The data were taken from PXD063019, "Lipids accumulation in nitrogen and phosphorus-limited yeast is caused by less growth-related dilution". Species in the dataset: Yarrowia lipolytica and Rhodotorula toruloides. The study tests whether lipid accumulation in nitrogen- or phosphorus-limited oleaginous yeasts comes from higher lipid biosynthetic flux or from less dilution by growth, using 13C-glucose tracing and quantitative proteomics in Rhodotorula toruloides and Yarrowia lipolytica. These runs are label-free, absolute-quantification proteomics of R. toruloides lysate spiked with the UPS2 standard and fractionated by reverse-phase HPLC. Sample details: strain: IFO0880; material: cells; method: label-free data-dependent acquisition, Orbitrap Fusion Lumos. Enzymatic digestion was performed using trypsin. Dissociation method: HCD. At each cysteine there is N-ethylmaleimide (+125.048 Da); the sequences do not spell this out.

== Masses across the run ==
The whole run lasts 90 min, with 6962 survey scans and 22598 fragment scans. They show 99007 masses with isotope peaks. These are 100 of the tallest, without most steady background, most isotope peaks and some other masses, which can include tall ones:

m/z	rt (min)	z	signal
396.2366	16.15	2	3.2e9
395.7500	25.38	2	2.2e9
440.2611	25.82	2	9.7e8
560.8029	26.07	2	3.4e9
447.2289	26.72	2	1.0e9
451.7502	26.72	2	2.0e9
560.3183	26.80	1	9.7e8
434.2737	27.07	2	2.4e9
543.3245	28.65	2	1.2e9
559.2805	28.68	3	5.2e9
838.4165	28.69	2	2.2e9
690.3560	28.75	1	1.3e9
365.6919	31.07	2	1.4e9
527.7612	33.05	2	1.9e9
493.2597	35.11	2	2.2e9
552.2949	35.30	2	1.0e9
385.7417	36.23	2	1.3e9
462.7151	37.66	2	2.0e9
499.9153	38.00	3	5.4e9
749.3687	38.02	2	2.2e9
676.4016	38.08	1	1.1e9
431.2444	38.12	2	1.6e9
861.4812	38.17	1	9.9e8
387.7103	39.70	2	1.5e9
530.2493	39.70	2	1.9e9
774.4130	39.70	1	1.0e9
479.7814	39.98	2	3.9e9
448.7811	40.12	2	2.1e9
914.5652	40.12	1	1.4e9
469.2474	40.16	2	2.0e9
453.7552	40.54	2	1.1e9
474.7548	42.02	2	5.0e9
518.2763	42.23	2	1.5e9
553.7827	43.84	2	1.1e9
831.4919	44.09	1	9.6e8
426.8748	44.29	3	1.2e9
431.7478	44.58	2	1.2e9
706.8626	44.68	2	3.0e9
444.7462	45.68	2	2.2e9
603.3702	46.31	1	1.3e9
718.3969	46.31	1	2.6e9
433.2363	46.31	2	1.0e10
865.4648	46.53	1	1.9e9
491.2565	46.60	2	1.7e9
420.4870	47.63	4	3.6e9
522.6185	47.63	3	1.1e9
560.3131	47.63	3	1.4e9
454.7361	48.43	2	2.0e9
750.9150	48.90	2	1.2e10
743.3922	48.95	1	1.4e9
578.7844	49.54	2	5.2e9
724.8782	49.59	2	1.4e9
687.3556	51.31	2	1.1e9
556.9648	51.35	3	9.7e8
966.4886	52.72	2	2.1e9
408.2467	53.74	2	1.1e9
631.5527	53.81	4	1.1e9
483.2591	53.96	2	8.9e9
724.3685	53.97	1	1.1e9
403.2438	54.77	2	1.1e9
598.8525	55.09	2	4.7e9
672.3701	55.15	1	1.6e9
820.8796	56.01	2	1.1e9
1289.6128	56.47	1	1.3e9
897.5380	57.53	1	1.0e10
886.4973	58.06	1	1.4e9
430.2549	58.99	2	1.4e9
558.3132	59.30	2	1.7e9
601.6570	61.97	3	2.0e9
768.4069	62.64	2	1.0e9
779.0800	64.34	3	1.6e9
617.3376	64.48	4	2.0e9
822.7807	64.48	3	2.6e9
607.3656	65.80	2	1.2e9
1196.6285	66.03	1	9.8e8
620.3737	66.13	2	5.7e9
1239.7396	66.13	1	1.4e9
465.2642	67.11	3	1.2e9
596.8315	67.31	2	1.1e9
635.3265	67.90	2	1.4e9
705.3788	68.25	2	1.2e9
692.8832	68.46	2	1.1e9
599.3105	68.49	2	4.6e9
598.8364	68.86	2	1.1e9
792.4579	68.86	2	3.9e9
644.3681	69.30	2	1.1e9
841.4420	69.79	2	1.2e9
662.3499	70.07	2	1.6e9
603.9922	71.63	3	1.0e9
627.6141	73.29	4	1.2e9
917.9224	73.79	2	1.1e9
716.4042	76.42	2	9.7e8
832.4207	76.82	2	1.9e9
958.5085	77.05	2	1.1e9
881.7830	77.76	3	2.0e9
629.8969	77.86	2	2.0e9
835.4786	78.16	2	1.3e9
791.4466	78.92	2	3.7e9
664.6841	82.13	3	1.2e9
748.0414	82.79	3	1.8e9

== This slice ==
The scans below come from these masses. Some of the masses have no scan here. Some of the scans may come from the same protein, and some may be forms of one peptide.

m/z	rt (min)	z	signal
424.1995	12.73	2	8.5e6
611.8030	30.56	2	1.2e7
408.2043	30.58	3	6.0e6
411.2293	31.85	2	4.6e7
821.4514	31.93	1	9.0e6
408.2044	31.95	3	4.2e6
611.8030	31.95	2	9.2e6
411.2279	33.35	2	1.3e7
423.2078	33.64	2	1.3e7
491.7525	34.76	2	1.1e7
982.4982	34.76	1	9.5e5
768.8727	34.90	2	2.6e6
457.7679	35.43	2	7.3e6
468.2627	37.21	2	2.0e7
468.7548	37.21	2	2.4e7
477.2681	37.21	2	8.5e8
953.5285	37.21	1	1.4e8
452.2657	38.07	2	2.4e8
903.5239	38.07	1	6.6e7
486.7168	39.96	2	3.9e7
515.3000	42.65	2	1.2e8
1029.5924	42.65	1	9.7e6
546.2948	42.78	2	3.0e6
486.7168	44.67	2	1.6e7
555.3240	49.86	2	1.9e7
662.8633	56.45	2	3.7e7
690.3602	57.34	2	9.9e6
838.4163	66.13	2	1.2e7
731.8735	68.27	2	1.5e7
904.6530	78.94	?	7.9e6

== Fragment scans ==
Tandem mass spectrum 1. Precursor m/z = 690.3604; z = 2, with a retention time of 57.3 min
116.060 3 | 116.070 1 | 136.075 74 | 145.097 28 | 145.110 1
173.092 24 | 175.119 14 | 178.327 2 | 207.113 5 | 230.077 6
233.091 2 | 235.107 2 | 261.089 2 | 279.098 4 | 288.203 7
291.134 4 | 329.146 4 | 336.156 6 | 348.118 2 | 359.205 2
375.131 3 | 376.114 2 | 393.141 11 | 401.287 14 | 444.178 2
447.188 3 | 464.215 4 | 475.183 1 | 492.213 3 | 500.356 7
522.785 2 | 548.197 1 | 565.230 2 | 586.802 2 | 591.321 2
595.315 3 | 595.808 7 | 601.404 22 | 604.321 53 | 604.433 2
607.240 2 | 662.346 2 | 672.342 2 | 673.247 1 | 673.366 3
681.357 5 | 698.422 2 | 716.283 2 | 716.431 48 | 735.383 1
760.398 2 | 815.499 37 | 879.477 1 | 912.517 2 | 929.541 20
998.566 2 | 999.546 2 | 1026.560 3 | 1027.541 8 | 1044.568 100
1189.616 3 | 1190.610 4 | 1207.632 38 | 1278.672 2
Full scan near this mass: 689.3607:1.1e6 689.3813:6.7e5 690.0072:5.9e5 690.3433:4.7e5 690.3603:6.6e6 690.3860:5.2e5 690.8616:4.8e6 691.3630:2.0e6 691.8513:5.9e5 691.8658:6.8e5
Annotation: 136.075: Y immonium | 145.097: a2 | 173.092: b2 | 175.119: y1 | 207.113: int(AY-CO) | 230.077: int(DN) | 235.107: int(AY) | 279.098: int(YD) | 288.203: y2 | 329.146: int(DNV) | 336.156: b3 | 393.141: int(YDN) | 401.287: y3 | 492.213: int(YDNV) | 500.356: y4 | 522.785: y9²⁺ | 548.197: b5-NH3 | 565.230: b5 | 595.315: y10-H2O²⁺ | 595.808: y10-NH3²⁺ | 601.404: y5 | 604.321: y10²⁺ | 681.357: precursor-H2O²⁺ | 698.422: y6-H2O | 716.431: y6 | 815.499: y7 | 912.517: y8-NH3 | 929.541: y8 | 1026.560: y9-H2O | 1027.541: y9-NH3 | 1044.568: y9 | 1189.616: y10-H2O | 1190.610: y10-NH3 | 1207.632: y10 | 1278.672: y11
Possible identities:
1) TAYDNVDTVLIR | 99%

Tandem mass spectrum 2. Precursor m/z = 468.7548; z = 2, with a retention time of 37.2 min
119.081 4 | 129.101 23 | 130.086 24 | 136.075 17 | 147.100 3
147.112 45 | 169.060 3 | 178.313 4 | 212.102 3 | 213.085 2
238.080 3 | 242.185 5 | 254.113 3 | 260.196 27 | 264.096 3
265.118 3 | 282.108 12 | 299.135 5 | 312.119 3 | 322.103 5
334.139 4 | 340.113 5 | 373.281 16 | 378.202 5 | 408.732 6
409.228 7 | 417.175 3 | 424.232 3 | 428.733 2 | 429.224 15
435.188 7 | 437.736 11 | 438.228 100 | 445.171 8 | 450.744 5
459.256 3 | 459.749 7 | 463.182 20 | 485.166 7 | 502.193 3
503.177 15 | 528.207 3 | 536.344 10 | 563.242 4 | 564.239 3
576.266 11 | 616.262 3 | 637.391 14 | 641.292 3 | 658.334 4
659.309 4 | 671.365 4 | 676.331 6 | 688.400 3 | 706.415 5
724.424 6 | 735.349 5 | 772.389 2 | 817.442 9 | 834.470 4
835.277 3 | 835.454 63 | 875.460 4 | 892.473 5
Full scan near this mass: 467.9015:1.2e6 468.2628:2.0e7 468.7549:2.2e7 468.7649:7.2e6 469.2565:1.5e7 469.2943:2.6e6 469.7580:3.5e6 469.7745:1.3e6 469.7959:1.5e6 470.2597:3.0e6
Annotation: 129.101: y1-H2O | 130.086: y1-NH3 | 136.075: Y immonium | 147.112: y1 | 213.085: b2 | 242.185: y2-H2O | 260.196: y2 | 265.118: int(TY) | 282.108: b3-H2O | 373.281: y3 | 378.202: int(TYL) | 409.228: y7-H2O²⁺ | 459.749: precursor-H2O²⁺ | 463.182: int(Q(-17.03)STY) | 536.344: y4 | 637.391: y5 | 659.309: b6-H2O | 706.415: y6-H2O | 724.424: y6 | 772.389: b7-H2O | 817.442: y7-H2O | 835.454: y7
Possible identities:
1) TQ(-17.03)STYLLK | 70%
2) something else | 30%

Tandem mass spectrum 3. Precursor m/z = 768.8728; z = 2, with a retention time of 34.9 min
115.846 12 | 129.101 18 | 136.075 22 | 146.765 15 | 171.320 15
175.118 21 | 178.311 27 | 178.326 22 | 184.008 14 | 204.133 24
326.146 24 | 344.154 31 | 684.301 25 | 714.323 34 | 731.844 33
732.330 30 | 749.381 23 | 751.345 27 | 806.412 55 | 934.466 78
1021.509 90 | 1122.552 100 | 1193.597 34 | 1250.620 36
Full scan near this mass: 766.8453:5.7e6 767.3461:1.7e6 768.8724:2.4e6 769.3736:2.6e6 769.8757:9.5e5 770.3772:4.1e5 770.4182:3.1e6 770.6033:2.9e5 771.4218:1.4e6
Annotation: 129.101: y1-H2O | 204.133: y2 | 326.146: b4-H2O | 344.154: b4 | 749.381: y9 | 806.412: y10 | 934.466: y12 | 1021.509: y13 | 1122.552: y14 | 1193.597: y15 | 1250.620: y16
Possible identities:
1) ATNGATSGAGGGGGGFLGK | 90%

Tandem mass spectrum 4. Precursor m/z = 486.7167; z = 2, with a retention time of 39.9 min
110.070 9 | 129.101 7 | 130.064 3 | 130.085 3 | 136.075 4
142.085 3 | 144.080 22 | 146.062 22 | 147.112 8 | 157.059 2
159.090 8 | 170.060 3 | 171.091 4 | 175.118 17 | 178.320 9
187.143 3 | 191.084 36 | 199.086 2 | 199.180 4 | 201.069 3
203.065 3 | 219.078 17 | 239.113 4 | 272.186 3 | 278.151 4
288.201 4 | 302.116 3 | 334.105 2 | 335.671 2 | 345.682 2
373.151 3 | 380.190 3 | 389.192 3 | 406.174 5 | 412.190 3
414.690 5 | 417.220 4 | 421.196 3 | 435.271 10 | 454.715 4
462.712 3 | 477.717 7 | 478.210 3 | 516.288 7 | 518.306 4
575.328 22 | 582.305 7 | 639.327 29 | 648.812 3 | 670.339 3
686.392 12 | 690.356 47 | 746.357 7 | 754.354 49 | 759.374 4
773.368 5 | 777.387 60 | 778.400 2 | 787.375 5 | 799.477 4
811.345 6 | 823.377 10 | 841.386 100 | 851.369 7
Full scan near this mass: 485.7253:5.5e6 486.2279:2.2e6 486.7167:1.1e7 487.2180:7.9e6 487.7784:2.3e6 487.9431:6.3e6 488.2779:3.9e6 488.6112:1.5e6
Annotation: 175.118: y1 | 191.084: a2 | 201.069: b2-H2O | 203.065: int(SD) | 219.078: b2 | 288.201: y2 | 334.105: b3 | 412.190: y7-H2O²⁺ | 421.196: y7²⁺ | 435.271: y3 | 454.715: precursor-CH4SO²⁺ | 518.306: y4-CH4SO | 575.328: y5-CH4SO | 582.305: y4 | 639.327: y5 | 690.356: y6-CH4SO | 754.354: y6 | 777.387: y7-CH4SO | 823.377: y7-H2O | 841.386: y7
Possible identities:
1) MSDGM(+15.99)FLR | 99%
Likely also present: ATIGIVAGGGR, 2+, precursor 486.28. Ions: 417.220: y5 | 516.288: y6 | 686.392: y8 | 799.477: y9

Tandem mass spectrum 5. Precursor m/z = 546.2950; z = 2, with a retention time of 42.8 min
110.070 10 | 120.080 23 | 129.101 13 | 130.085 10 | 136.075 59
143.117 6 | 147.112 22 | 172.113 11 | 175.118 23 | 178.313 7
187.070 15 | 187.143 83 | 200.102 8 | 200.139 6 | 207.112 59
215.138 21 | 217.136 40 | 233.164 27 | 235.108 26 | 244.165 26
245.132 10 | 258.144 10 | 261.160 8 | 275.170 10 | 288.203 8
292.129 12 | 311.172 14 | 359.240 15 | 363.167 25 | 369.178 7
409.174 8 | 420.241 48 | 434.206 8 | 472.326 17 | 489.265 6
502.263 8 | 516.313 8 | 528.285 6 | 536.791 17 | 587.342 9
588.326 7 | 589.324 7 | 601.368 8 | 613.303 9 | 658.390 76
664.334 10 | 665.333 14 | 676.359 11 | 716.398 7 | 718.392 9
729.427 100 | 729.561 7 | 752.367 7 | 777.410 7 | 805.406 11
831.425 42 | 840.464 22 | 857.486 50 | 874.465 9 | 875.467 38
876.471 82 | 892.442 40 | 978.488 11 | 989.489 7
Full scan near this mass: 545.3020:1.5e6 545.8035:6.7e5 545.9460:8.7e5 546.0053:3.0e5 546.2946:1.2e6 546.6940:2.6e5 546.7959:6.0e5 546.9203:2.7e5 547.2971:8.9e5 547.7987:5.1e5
Annotation: 136.075: Y immonium | 175.118: y1 | 187.070: int(GE) | 200.102: int(QA) | 207.112: a2 | 235.108: b2 | 288.203: y2 | 292.129: int(YQ) | 359.240: y3 | 363.167: b3 | 420.241: y8-H2O²⁺ | 434.206: b4 | 472.326: y4 | 502.263: y9-NH3²⁺ | 601.368: y5 | 658.390: y6 | 729.427: y7 | 840.464: y8-NH3 | 857.486: y8
Possible identities:
1) AYQAGEIALR | 99%

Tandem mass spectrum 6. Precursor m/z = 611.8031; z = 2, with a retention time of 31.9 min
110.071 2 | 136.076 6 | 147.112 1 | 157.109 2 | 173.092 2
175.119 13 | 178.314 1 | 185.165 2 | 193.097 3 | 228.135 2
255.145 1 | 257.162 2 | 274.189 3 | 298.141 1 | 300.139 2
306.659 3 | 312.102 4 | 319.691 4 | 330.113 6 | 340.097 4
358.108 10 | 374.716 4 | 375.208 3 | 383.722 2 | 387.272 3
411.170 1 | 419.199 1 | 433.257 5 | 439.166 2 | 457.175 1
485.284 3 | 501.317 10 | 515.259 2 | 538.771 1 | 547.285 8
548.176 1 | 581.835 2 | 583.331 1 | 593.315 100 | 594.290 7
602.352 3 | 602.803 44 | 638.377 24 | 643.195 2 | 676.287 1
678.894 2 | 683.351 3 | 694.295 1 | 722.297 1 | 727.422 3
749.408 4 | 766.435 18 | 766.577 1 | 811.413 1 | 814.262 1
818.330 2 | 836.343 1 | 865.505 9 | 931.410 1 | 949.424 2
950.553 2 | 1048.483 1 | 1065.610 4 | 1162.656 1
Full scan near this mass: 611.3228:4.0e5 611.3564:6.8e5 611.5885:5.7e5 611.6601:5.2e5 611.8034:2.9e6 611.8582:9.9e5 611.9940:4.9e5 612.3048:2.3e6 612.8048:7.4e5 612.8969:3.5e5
Annotation: 110.071: H immonium | 157.109: y1-H2O | 175.119: y1 | 228.135: int(VQ) | 257.162: y2-NH3 | 274.189: y2 | 319.691: y5²⁺ | 330.113: a2 | 340.097: b2-H2O | 358.108: b2 | 375.208: y6-NH3²⁺ | 383.722: y6²⁺ | 387.272: y3 | 433.257: y7²⁺ | 439.166: b3-H2O | 457.175: b3 | 501.317: y4 | 538.771: y8-NH3²⁺ | 547.285: y8²⁺ | 602.803: precursor-H2O²⁺ | 638.377: y5 | 722.297: b5 | 749.408: y6-NH3 | 766.435: y6 | 818.330: b6-H2O | 836.343: b6 | 865.505: y7 | 931.410: b7-H2O | 949.424: b7
Possible identities:
1) ECVQHNLVR | 99%

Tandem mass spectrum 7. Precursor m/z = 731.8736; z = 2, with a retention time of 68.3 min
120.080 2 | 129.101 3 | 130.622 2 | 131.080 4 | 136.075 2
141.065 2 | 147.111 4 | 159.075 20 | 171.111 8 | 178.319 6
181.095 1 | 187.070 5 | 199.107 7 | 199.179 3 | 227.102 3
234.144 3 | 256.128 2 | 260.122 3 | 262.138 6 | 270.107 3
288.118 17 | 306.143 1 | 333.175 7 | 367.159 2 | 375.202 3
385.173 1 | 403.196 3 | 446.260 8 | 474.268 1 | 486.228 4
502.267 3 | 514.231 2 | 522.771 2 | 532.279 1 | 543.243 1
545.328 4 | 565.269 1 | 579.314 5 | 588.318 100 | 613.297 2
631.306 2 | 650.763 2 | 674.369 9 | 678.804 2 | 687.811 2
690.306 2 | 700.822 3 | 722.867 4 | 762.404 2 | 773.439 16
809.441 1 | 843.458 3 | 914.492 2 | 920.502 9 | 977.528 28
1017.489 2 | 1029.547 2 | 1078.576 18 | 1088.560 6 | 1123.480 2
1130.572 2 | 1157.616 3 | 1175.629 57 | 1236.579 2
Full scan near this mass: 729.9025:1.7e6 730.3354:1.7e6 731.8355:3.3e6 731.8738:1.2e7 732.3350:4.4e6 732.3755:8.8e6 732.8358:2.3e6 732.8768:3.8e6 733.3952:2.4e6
Annotation: 120.080: F immonium | 129.101: y1-H2O | 131.080: a2 | 141.065: b2-H2O | 147.111: y1 | 159.075: b2 | 171.111: int(PT-CO) | 181.095: int(PT-H2O) | 187.070: int(GE) | 199.107: int(PT) | 227.102: int(EP) | 256.128: int(PTG) | 260.122: a3 | 262.138: y2 | 270.107: b3-H2O | 288.118: b3 | 306.143: int(TGF) | 333.175: y3 | 367.159: b4-H2O | 385.173: b4 | 403.196: int(PTGF) | 446.260: y4 | 502.267: int(PTGFV) | 543.243: b6 | 545.328: y5 | 579.314: y11-H2O²⁺ | 588.318: y11²⁺ | 631.306: int(PTGFVE) | 674.369: y6 | 690.306: b7 | 722.867: precursor-H2O²⁺ | 773.439: y7 | 920.502: y8 | 977.528: y9 | 1017.489: b10 | 1078.576: y10 | 1130.572: b11 | 1157.616: y11-H2O | 1175.629: y11
Possible identities:
1) TGEPTGFVEVLADK | 99%

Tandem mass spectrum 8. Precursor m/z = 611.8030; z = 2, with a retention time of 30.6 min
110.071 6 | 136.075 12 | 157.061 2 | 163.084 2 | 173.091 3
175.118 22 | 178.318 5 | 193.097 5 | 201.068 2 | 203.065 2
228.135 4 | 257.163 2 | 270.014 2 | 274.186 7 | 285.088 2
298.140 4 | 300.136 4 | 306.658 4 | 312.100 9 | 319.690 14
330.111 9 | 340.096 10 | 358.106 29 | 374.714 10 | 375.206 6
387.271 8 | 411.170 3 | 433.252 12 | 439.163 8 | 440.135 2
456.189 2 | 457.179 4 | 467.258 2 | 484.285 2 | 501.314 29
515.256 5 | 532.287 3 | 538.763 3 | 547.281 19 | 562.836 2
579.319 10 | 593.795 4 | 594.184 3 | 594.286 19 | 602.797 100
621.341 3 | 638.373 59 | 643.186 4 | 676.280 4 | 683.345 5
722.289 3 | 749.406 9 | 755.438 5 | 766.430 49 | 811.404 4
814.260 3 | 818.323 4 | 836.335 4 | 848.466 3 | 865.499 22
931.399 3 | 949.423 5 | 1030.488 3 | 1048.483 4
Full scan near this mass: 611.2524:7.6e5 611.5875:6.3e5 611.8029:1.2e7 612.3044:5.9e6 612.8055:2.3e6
Same precursor as scan 6. Shared peaks include that scan's y3, y4, y5, y5²⁺, y6, y7, y7²⁺ and y8²⁺.
Annotation: 110.071: H immonium | 175.118: y1 | 228.135: int(VQ) | 257.163: y2-NH3 | 274.186: y2 | 319.690: y5²⁺ | 330.111: a2 | 340.096: b2-H2O | 358.106: b2 | 375.206: y6-NH3²⁺ | 387.271: y3 | 433.252: y7²⁺ | 439.163: b3-H2O | 456.189: int(CVQ) | 457.179: b3 | 484.285: y4-NH3 | 501.314: y4 | 538.763: y8-NH3²⁺ | 547.281: y8²⁺ | 602.797: precursor-H2O²⁺ | 621.341: y5-NH3 | 638.373: y5 | 722.289: b5 | 749.406: y6-NH3 | 766.430: y6 | 818.323: b6-H2O | 836.335: b6 | 848.466: y7-NH3 | 865.499: y7 | 931.399: b7-H2O | 949.423: b7 | 1048.483: b8
Possible identities:
1) ECVQHNLVR | 99%

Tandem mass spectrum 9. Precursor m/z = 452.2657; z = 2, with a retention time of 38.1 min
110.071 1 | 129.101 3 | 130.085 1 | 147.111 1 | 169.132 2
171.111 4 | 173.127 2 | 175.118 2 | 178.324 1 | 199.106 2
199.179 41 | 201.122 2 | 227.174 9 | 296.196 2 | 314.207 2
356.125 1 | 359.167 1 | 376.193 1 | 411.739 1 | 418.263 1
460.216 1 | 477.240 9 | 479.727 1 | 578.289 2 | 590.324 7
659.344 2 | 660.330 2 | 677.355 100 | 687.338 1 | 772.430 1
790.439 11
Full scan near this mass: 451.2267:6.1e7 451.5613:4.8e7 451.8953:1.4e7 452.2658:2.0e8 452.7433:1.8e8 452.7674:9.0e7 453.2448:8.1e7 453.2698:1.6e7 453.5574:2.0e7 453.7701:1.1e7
Annotation: 173.127: int(IS-CO) | 175.118: y1 | 199.179: a2 | 201.122: int(IS) | 227.174: b2 | 296.196: b3-H2O | 314.207: b3 | 359.167: y3-NH3 | 376.193: y3 | 460.216: y4-NH3 | 477.240: y4 | 590.324: y5 | 659.344: y6-H2O | 660.330: y6-NH3 | 677.355: y6 | 772.430: y7-H2O | 790.439: y7
Possible identities:
1) IISLTNSR | 99%

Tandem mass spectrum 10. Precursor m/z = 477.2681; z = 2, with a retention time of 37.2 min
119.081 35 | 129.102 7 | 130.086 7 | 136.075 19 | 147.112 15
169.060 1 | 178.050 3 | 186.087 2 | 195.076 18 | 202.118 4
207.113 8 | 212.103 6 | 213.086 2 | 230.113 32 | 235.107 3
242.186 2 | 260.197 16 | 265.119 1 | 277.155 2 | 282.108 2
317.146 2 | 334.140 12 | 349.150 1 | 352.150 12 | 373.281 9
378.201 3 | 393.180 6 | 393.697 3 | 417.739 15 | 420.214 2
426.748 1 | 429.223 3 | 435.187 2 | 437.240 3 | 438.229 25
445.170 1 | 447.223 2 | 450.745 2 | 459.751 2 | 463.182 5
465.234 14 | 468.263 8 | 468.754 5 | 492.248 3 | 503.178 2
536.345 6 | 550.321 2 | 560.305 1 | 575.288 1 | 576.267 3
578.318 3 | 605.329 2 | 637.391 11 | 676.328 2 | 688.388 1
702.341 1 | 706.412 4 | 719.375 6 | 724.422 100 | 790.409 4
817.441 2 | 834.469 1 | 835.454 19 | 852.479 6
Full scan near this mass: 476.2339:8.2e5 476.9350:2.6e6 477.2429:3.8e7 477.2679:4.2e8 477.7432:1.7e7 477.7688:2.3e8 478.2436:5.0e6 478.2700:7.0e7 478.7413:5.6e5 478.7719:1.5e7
Annotation: 129.102: y1-H2O | 130.086: y1-NH3 | 136.075: Y immonium | 147.112: y1 | 202.118: a2 | 212.103: b2-H2O | 213.086: b2-NH3 | 230.113: b2 | 242.186: y2-H2O | 260.197: y2 | 265.119: int(TY) | 277.155: int(YL) | 317.146: b3 | 334.140: int(STY-H2O) | 352.150: int(STY) | 373.281: y3 | 378.201: int(TYL) | 417.739: y7-H2O²⁺ | 426.748: y7²⁺ | 465.234: int(STYL) | 468.263: precursor-H2O²⁺ | 468.754: precursor-NH3²⁺ | 536.345: y4 | 637.391: y5 | 676.328: b6-H2O | 706.412: y6-H2O | 724.422: y6 | 834.469: y7-H2O | 835.454: y7-NH3 | 852.479: y7
Possible identities:
1) TQSTYLLK | 99%

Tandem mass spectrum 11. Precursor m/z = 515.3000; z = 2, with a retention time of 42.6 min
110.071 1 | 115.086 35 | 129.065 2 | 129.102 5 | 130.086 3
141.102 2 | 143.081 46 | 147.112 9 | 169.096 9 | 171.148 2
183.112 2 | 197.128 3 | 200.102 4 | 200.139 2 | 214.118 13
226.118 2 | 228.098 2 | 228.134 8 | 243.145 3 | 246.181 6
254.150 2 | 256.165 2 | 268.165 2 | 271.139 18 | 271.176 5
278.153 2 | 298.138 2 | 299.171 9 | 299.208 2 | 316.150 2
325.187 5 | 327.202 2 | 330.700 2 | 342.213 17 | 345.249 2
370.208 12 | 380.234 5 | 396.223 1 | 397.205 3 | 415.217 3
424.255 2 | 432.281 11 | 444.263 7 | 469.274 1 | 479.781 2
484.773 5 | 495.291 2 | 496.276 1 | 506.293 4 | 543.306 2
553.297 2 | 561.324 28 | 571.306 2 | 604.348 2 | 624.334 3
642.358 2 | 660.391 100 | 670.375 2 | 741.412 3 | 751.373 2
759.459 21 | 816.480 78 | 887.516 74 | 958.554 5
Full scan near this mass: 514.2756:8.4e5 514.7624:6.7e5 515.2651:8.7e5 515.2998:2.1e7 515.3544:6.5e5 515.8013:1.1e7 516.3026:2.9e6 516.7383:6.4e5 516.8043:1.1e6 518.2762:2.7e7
Annotation: 115.086: a2 | 129.065: int(AG) | 129.102: y1-H2O | 130.086: y1-NH3 | 143.081: b2 | 147.112: y1 | 200.102: int(AAG) | 214.118: b3 | 228.134: int(AGV) | 243.145: a4 | 246.181: y2 | 256.165: int(GVV) | 271.139: b4 | 298.138: int(VES-H2O) | 299.171: int(AAGV) | 316.150: int(VES) | 327.202: int(AGVV) | 330.700: y6²⁺ | 342.213: a5 | 345.249: y3 | 370.208: b5 | 380.234: y7²⁺ | 415.217: int(VVES) | 432.281: y4 | 444.263: y9²⁺ | 469.274: b6 | 479.781: y10²⁺ | 506.293: precursor-H2O²⁺ | 561.324: y5 | 660.391: y6 | 759.459: y7 | 816.480: y8 | 887.516: y9 | 958.554: y10
Possible identities:
1) AAAGVVESVVK | 99%

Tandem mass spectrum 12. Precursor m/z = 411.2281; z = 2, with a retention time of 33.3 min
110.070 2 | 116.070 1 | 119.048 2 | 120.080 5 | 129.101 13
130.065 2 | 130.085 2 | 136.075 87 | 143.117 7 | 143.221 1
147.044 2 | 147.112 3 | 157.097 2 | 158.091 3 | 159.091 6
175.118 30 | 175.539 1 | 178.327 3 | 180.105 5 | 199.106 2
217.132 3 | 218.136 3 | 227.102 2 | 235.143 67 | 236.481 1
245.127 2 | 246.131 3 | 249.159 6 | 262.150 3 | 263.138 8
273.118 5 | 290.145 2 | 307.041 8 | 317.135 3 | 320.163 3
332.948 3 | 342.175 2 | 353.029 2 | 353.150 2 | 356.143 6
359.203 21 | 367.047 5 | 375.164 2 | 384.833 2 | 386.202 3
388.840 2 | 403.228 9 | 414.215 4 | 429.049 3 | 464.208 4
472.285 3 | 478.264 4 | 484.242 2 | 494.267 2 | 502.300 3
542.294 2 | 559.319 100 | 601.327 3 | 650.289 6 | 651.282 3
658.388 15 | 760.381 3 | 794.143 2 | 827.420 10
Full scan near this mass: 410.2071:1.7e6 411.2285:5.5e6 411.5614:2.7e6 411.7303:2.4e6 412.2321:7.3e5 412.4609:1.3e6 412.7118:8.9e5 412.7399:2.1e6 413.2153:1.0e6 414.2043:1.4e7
Annotation: 129.101: int(VG-CO) | 136.075: Y immonium | 157.097: int(VG) | 158.091: y1-NH3 | 175.118: y1 | 235.143: a2 | 245.127: b2-H2O | 263.138: b2 | 273.118: y2-NH3 | 290.145: y2 | 320.163: b3 | 386.202: y3-NH3 | 403.228: y3 | 502.300: y4 | 542.294: y5-NH3 | 559.319: y5 | 658.388: y6
Possible identities:
1) YVGVIDR | 99%

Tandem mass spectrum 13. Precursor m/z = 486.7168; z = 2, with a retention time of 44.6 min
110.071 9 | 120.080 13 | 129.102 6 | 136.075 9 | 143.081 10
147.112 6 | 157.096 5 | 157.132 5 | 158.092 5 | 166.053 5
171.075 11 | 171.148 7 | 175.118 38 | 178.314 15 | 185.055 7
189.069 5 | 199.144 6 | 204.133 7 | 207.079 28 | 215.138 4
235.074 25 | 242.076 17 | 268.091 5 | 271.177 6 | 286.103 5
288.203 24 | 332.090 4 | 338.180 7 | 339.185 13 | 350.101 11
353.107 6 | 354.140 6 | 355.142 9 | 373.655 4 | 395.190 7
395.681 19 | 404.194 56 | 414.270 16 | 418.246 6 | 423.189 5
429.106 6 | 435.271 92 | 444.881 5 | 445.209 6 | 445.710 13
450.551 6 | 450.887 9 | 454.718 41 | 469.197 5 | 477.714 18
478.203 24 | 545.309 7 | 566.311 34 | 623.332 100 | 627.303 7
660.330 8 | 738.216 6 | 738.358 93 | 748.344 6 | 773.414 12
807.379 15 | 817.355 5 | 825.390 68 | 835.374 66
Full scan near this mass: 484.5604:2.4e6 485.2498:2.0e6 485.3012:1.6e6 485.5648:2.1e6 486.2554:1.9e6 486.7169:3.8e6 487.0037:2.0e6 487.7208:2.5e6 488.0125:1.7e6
Same precursor as scan 4, but 5 min later. A modification may sit on another residue here, which would move the fragments between the two sites. Recurring here: scan 4's y1, y2 and y3.
Annotation: 120.080: F immonium | 158.092: y1-NH3 | 171.075: b2-CH4SO | 175.118: y1 | 189.069: int(GM) | 207.079: a2 | 235.074: b2 | 271.177: y2-NH3 | 286.103: b3-CH4SO | 288.203: y2 | 332.090: b3-H2O | 350.101: b3 | 404.194: y7-H2O²⁺ | 418.246: y3-NH3 | 435.271: y3 | 454.718: precursor-CH4SO²⁺ | 477.714: precursor-H2O²⁺ | 478.203: precursor-NH3²⁺ | 566.311: y4 | 623.332: y5 | 738.358: y6 | 807.379: y7-H2O | 825.390: y7
Possible identities:
1) M(+15.99)SDGMFLR | 99%

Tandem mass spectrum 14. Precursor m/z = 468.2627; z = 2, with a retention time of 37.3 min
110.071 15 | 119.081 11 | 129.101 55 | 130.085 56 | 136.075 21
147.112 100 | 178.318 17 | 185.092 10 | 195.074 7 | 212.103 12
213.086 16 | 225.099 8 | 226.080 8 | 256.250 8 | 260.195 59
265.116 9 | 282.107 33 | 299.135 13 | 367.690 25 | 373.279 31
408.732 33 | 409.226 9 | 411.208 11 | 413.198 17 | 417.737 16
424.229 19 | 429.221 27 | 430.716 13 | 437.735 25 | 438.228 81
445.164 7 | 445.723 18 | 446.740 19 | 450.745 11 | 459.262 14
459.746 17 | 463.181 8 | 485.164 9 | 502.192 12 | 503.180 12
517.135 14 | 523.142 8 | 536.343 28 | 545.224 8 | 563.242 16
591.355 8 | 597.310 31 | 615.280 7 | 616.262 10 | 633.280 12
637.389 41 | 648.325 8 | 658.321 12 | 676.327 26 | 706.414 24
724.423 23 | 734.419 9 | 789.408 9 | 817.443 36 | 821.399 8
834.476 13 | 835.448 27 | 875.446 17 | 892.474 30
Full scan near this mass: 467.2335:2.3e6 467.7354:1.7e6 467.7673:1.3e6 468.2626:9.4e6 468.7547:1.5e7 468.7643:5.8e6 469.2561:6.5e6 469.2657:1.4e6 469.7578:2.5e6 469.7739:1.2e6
Against scan 10, this peptide measures about 18.01 Da lighter. Recurring here: scan 10's y1, y2, y3, y4, y5 and y6. Moved by the same mass: scan 10's b2 to 212.103, b3 to 299.135.
Annotation: 129.101: y1-H2O | 130.085: y1-NH3 | 136.075: Y immonium | 147.112: y1 | 195.074: b2-NH3 | 212.103: b2 | 260.195: y2 | 265.116: int(TY) | 282.107: b3-NH3 | 299.135: b3 | 373.279: y3 | 417.737: y7-H2O²⁺ | 459.262: precursor-H2O²⁺ | 459.746: precursor-NH3²⁺ | 536.343: y4 | 563.242: b5 | 637.389: y5 | 658.321: b6-H2O | 676.327: b6 | 706.414: y6-H2O | 724.423: y6 | 789.408: b7 | 834.476: y7-H2O | 835.448: y7-NH3
Possible identities:
1) T(-18.01)QSTYLLK | 85%
2) something else | 15%

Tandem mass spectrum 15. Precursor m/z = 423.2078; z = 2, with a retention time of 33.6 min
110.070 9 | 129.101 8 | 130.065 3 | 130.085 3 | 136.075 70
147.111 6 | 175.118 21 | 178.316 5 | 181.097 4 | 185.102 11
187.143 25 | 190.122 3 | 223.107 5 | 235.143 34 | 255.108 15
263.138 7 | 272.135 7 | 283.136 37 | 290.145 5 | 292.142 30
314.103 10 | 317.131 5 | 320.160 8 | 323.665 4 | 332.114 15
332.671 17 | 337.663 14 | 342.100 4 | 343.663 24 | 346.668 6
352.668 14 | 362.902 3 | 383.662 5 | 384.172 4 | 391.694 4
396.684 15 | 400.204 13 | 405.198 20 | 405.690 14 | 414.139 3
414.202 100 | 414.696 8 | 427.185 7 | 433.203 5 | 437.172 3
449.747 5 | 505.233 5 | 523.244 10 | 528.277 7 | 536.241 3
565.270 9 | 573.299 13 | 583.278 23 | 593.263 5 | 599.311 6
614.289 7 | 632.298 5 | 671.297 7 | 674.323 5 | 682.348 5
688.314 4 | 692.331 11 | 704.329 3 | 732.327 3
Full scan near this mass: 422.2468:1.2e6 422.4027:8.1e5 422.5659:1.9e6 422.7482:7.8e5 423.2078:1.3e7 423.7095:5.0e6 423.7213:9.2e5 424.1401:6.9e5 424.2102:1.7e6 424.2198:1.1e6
Against scan 12, the neutral mass is about 23.96 Da heavier. Recurring here: scan 12's b2, b3 and y1. Shifted by that mass: scan 12's y2 to 314.103, y3 to 427.185, y5 to 583.278, y6 to 682.348.
Annotation: 136.075: Y immonium | 175.118: y1 | 235.143: a2 | 263.138: b2 | 283.136: y5-H2O²⁺ | 292.142: y5²⁺ | 314.103: y2 | 320.160: b3 | 332.671: y6-H2O²⁺ | 414.202: precursor-H2O²⁺ | 414.696: precursor-NH3²⁺ | 427.185: y3 | 565.270: y5-H2O | 583.278: y5 | 671.297: b6 | 682.348: y6
Possible identities:
1) YVGVIDR plus an aluminium ion in place of three protons (+23.958 Da), site not determined | 90%

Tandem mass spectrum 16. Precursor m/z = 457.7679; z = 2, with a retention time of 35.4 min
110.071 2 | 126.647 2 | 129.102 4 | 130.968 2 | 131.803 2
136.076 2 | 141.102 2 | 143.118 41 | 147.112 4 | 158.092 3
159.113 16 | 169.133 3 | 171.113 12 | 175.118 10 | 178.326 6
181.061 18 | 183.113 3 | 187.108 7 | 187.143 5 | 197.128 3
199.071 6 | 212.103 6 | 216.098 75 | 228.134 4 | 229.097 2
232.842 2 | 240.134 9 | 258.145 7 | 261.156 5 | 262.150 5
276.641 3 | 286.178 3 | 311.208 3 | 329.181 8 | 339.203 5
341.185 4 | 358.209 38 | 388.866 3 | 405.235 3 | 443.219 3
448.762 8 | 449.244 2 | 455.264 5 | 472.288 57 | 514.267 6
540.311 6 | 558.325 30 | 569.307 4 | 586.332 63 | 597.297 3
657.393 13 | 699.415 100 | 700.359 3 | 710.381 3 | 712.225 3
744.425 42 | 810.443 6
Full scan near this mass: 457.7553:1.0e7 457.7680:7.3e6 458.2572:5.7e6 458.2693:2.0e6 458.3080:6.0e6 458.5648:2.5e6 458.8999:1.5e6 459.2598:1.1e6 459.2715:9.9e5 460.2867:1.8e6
Annotation: 129.102: y1-H2O | 143.118: a2 | 147.112: y1 | 171.113: b2 | 240.134: b3-H2O | 258.145: b3 | 261.156: y2 | 286.178: int(SVV) | 339.203: b4-H2O | 341.185: y3-NH3 | 358.209: y3 | 448.762: precursor-H2O²⁺ | 540.311: y5-H2O | 558.325: y5 | 657.393: y6 | 744.425: y7
Possible identities:
1) GLSVVTPNK | 99%

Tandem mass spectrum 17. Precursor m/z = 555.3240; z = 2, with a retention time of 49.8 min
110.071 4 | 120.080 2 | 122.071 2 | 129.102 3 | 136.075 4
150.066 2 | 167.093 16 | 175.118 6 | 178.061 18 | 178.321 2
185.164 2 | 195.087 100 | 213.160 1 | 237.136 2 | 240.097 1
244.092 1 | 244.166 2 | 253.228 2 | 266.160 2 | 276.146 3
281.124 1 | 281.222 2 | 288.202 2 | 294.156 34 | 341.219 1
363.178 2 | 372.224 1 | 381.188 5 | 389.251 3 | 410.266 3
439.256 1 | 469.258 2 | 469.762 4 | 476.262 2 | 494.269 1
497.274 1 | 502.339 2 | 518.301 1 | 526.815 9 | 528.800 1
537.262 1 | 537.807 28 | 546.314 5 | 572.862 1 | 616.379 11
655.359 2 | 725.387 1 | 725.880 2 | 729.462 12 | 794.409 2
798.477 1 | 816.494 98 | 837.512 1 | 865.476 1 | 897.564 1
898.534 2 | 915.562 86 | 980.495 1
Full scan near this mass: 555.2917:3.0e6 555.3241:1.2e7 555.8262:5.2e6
Annotation: 110.071: H immonium | 167.093: a2 | 175.118: y1 | 195.087: b2 | 237.136: int(HV) | 266.160: a3 | 276.146: b3-H2O | 288.202: y2 | 294.156: b3 | 341.219: int(LNL) | 363.178: b4-H2O | 372.224: y3-NH3 | 381.188: b4 | 389.251: y3 | 476.262: b5-H2O | 494.269: b5 | 502.339: y4 | 518.301: y9-NH3²⁺ | 526.815: y9²⁺ | 546.314: precursor-H2O²⁺ | 616.379: y5 | 729.462: y6 | 798.477: y7-H2O | 816.494: y7 | 898.534: y8-NH3 | 915.562: y8
Possible identities:
1) GHVSLNLTLR | 99%

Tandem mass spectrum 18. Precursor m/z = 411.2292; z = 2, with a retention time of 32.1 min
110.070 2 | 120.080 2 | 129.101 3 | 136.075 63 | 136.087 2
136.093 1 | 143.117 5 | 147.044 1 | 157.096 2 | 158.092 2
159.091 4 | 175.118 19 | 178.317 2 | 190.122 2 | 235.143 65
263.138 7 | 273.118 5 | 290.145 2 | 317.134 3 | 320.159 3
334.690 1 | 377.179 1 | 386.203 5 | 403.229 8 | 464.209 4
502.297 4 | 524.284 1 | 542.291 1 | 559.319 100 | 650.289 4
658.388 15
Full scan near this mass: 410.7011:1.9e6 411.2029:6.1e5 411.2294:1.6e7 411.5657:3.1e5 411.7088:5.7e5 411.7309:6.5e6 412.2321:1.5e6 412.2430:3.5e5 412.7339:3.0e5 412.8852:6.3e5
The same precursor as scan 12. Recurring here: that scan's b2, b3, y1, y2, y3, y4, y5 and y6.
Annotation: 129.101: int(VG-CO) | 136.075: Y immonium | 157.096: int(VG) | 158.092: y1-NH3 | 175.118: y1 | 235.143: a2 | 263.138: b2 | 273.118: y2-NH3 | 290.145: y2 | 320.159: b3 | 386.203: y3-NH3 | 403.229: y3 | 502.297: y4 | 542.291: y5-NH3 | 559.319: y5 | 658.388: y6
Possible identities:
1) YVGVIDR | 99%

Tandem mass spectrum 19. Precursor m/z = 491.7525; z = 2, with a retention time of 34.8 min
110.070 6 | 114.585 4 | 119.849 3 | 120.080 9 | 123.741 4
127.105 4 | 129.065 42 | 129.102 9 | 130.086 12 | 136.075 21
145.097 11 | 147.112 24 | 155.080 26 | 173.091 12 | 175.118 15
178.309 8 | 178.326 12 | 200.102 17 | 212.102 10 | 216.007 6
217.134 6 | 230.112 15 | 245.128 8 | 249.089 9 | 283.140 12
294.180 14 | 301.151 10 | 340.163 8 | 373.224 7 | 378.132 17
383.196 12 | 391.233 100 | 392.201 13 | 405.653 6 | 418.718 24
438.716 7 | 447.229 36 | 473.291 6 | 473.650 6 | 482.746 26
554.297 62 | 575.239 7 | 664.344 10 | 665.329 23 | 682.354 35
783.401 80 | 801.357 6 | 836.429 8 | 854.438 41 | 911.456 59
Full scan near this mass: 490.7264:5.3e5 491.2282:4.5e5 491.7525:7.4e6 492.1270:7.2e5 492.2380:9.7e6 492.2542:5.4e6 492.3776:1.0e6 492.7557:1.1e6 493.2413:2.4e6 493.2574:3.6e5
Annotation: 120.080: F immonium | 129.065: b2 | 129.102: y1-H2O | 130.086: y1-NH3 | 136.075: Y immonium | 145.097: int(AT-CO) | 147.112: y1 | 155.080: int(AT-H2O) | 173.091: int(AT) | 200.102: b3 | 212.102: int(TQ-H2O) | 217.134: int(PF-CO) | 230.112: int(TQ) | 245.128: int(PF) | 283.140: b4-H2O | 294.180: y2 | 301.151: b4 | 373.224: y3-H2O | 383.196: y6-H2O²⁺ | 391.233: y3 | 392.201: y6²⁺ | 418.718: y7-H2O²⁺ | 447.229: y8-H2O²⁺ | 482.746: precursor-H2O²⁺ | 554.297: y4 | 575.239: b6-NH3 | 665.329: y5-NH3 | 682.354: y5 | 783.401: y6 | 836.429: y7-H2O | 854.438: y7 | 911.456: y8
Possible identities:
1) AGATQYPFK | 99%

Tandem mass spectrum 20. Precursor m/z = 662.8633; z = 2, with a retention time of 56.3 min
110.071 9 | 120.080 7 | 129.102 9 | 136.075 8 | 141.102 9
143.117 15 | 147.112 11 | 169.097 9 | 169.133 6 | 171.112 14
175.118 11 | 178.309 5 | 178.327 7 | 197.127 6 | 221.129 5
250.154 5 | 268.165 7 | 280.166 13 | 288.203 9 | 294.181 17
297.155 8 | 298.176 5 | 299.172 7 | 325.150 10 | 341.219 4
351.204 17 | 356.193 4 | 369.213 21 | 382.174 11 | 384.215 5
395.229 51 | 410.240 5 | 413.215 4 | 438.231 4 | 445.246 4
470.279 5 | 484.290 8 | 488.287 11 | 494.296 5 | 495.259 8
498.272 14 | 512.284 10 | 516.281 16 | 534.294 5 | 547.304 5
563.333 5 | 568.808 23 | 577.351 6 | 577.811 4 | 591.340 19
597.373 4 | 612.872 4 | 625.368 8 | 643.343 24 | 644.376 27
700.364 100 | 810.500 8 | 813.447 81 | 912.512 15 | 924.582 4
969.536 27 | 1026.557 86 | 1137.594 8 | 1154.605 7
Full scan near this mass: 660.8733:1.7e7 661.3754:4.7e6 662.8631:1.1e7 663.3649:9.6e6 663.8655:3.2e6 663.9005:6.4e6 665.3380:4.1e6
Annotation: 143.117: a2 | 171.112: b2 | 175.118: y1 | 268.165: int(LGP) | 288.203: y2 | 299.172: b3 | 356.193: b4 | 413.215: b5 | 484.290: a6 | 495.259: b6-NH3 | 512.284: b6 | 568.808: y11-H2O²⁺ | 577.811: y11²⁺ | 597.373: a7 | 625.368: b7 | 643.343: y5 | 700.364: y6 | 813.447: y7 | 912.512: y8 | 969.536: y9 | 1026.557: y10 | 1137.594: y11-NH3 | 1154.605: y11
Possible identities:
1) GLQGGVLGPEELR | 99%

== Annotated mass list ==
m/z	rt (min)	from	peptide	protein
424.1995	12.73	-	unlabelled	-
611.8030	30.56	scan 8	ECVQHNLVR	RHTO0S03e05490g1_1 (A0A061AS41)
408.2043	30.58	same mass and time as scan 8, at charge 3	ECVQHNLVR	RHTO0S03e05490g1_1 (A0A061AS41)
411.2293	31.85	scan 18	YVGVIDR	Homoserine dehydrogenase (A0A0K3CD65)
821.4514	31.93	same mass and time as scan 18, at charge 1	YVGVIDR	Homoserine dehydrogenase (A0A0K3CD65)
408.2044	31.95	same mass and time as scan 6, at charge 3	ECVQHNLVR	RHTO0S03e05490g1_1 (A0A061AS41)
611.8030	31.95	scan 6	ECVQHNLVR	RHTO0S03e05490g1_1 (A0A061AS41)
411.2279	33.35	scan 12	YVGVIDR	Homoserine dehydrogenase (A0A0K3CD65)
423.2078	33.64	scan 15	YVGVIDR + an aluminium ion in place of three protons (+23.958 Da) (site open)	Homoserine dehydrogenase (A0A0K3CD65)
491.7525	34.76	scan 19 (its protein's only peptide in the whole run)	AGATQYPFK	Putative phospholipase (A0A061AL53) (rests on one peptide)
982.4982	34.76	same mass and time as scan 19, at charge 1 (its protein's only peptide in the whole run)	AGATQYPFK	Putative phospholipase (A0A061AL53) (rests on one peptide)
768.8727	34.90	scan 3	ATNGATSGAGGGGGGFLGK	Uncharacterized protein (A0A0K3CL02)
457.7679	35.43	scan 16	GLSVVTPNK	Homoserine dehydrogenase (A0A0K3CD65)
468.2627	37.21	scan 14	T(-18.01)QSTYLLK	RHTO0S03e05490g1_1 (A0A061AS41)
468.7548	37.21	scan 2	TQ(-17.03)STYLLK (uncertain)	RHTO0S03e05490g1_1 (A0A061AS41), if the peptide is right
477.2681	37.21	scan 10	TQSTYLLK	RHTO0S03e05490g1_1 (A0A061AS41)
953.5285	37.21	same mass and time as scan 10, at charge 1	TQSTYLLK	RHTO0S03e05490g1_1 (A0A061AS41)
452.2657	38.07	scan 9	IISLTNSR	Homoserine dehydrogenase (A0A0K3CD65)
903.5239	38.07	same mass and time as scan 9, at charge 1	IISLTNSR	Homoserine dehydrogenase (A0A0K3CD65)
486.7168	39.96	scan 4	MSDGM(+15.99)FLR	Isocitrate dehydrogenase [NAD] subunit 2, mitochondrial (A0A061AFQ9)
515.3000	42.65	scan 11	AAAGVVESVVK	RHTO0S03e05490g1_1 (A0A061AS41)
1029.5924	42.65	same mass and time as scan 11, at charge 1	AAAGVVESVVK	RHTO0S03e05490g1_1 (A0A061AS41)
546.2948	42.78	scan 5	AYQAGEIALR	RHTO0S03e05490g1_1 (A0A061AS41)
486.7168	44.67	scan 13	M(+15.99)SDGMFLR	Isocitrate dehydrogenase [NAD] subunit 2, mitochondrial (A0A061AFQ9)
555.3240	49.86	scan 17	GHVSLNLTLR	Isocitrate dehydrogenase [NAD] subunit 2, mitochondrial (A0A061AFQ9)
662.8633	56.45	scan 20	GLQGGVLGPEELR	Uncharacterized protein (A0A0K3CL02)
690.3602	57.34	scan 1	TAYDNVDTVLIR	Isocitrate dehydrogenase [NAD] subunit 2, mitochondrial (A0A061AFQ9)
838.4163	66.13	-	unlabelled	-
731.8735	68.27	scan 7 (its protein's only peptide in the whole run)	TGEPTGFVEVLADK	GET complex, subunit GET2 (A0A2T0A8C8) (rests on one peptide)
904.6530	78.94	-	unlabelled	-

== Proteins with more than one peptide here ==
- Scans 1, 4, 13 and 17: 3 peptides of Isocitrate dehydrogenase [NAD] subunit 2, mitochondrial (RHTO0S_02e01750g, A0A061AFQ9). These scans cover residues 115-124, 144-155 and 215-222 of its 371 residues.
- Scans 3 and 20: 2 peptides of Uncharacterized protein (FGENESH: predicted gene_13.10, A0A0K3CL02). These scans cover residues 250-268 and 538-550 of its 633 residues.
- Scans 5, 6, 8, 10, 11 and 14: 4 peptides of RHTO0S03e05490g1_1 (RHTO0S_03e05490g, A0A061AS41). These scans cover residues 24-34, 148-157, 257-264 and 301-309 of its 383 residues. Scan 2 may belong here too.
- Scans 9, 12, 15, 16 and 18: 3 peptides of Homoserine dehydrogenase (FGENESH: predicted gene_2.156, A0A0K3CD65). These scans cover residues 169-176, 260-268 and 453-459 of its 533 residues.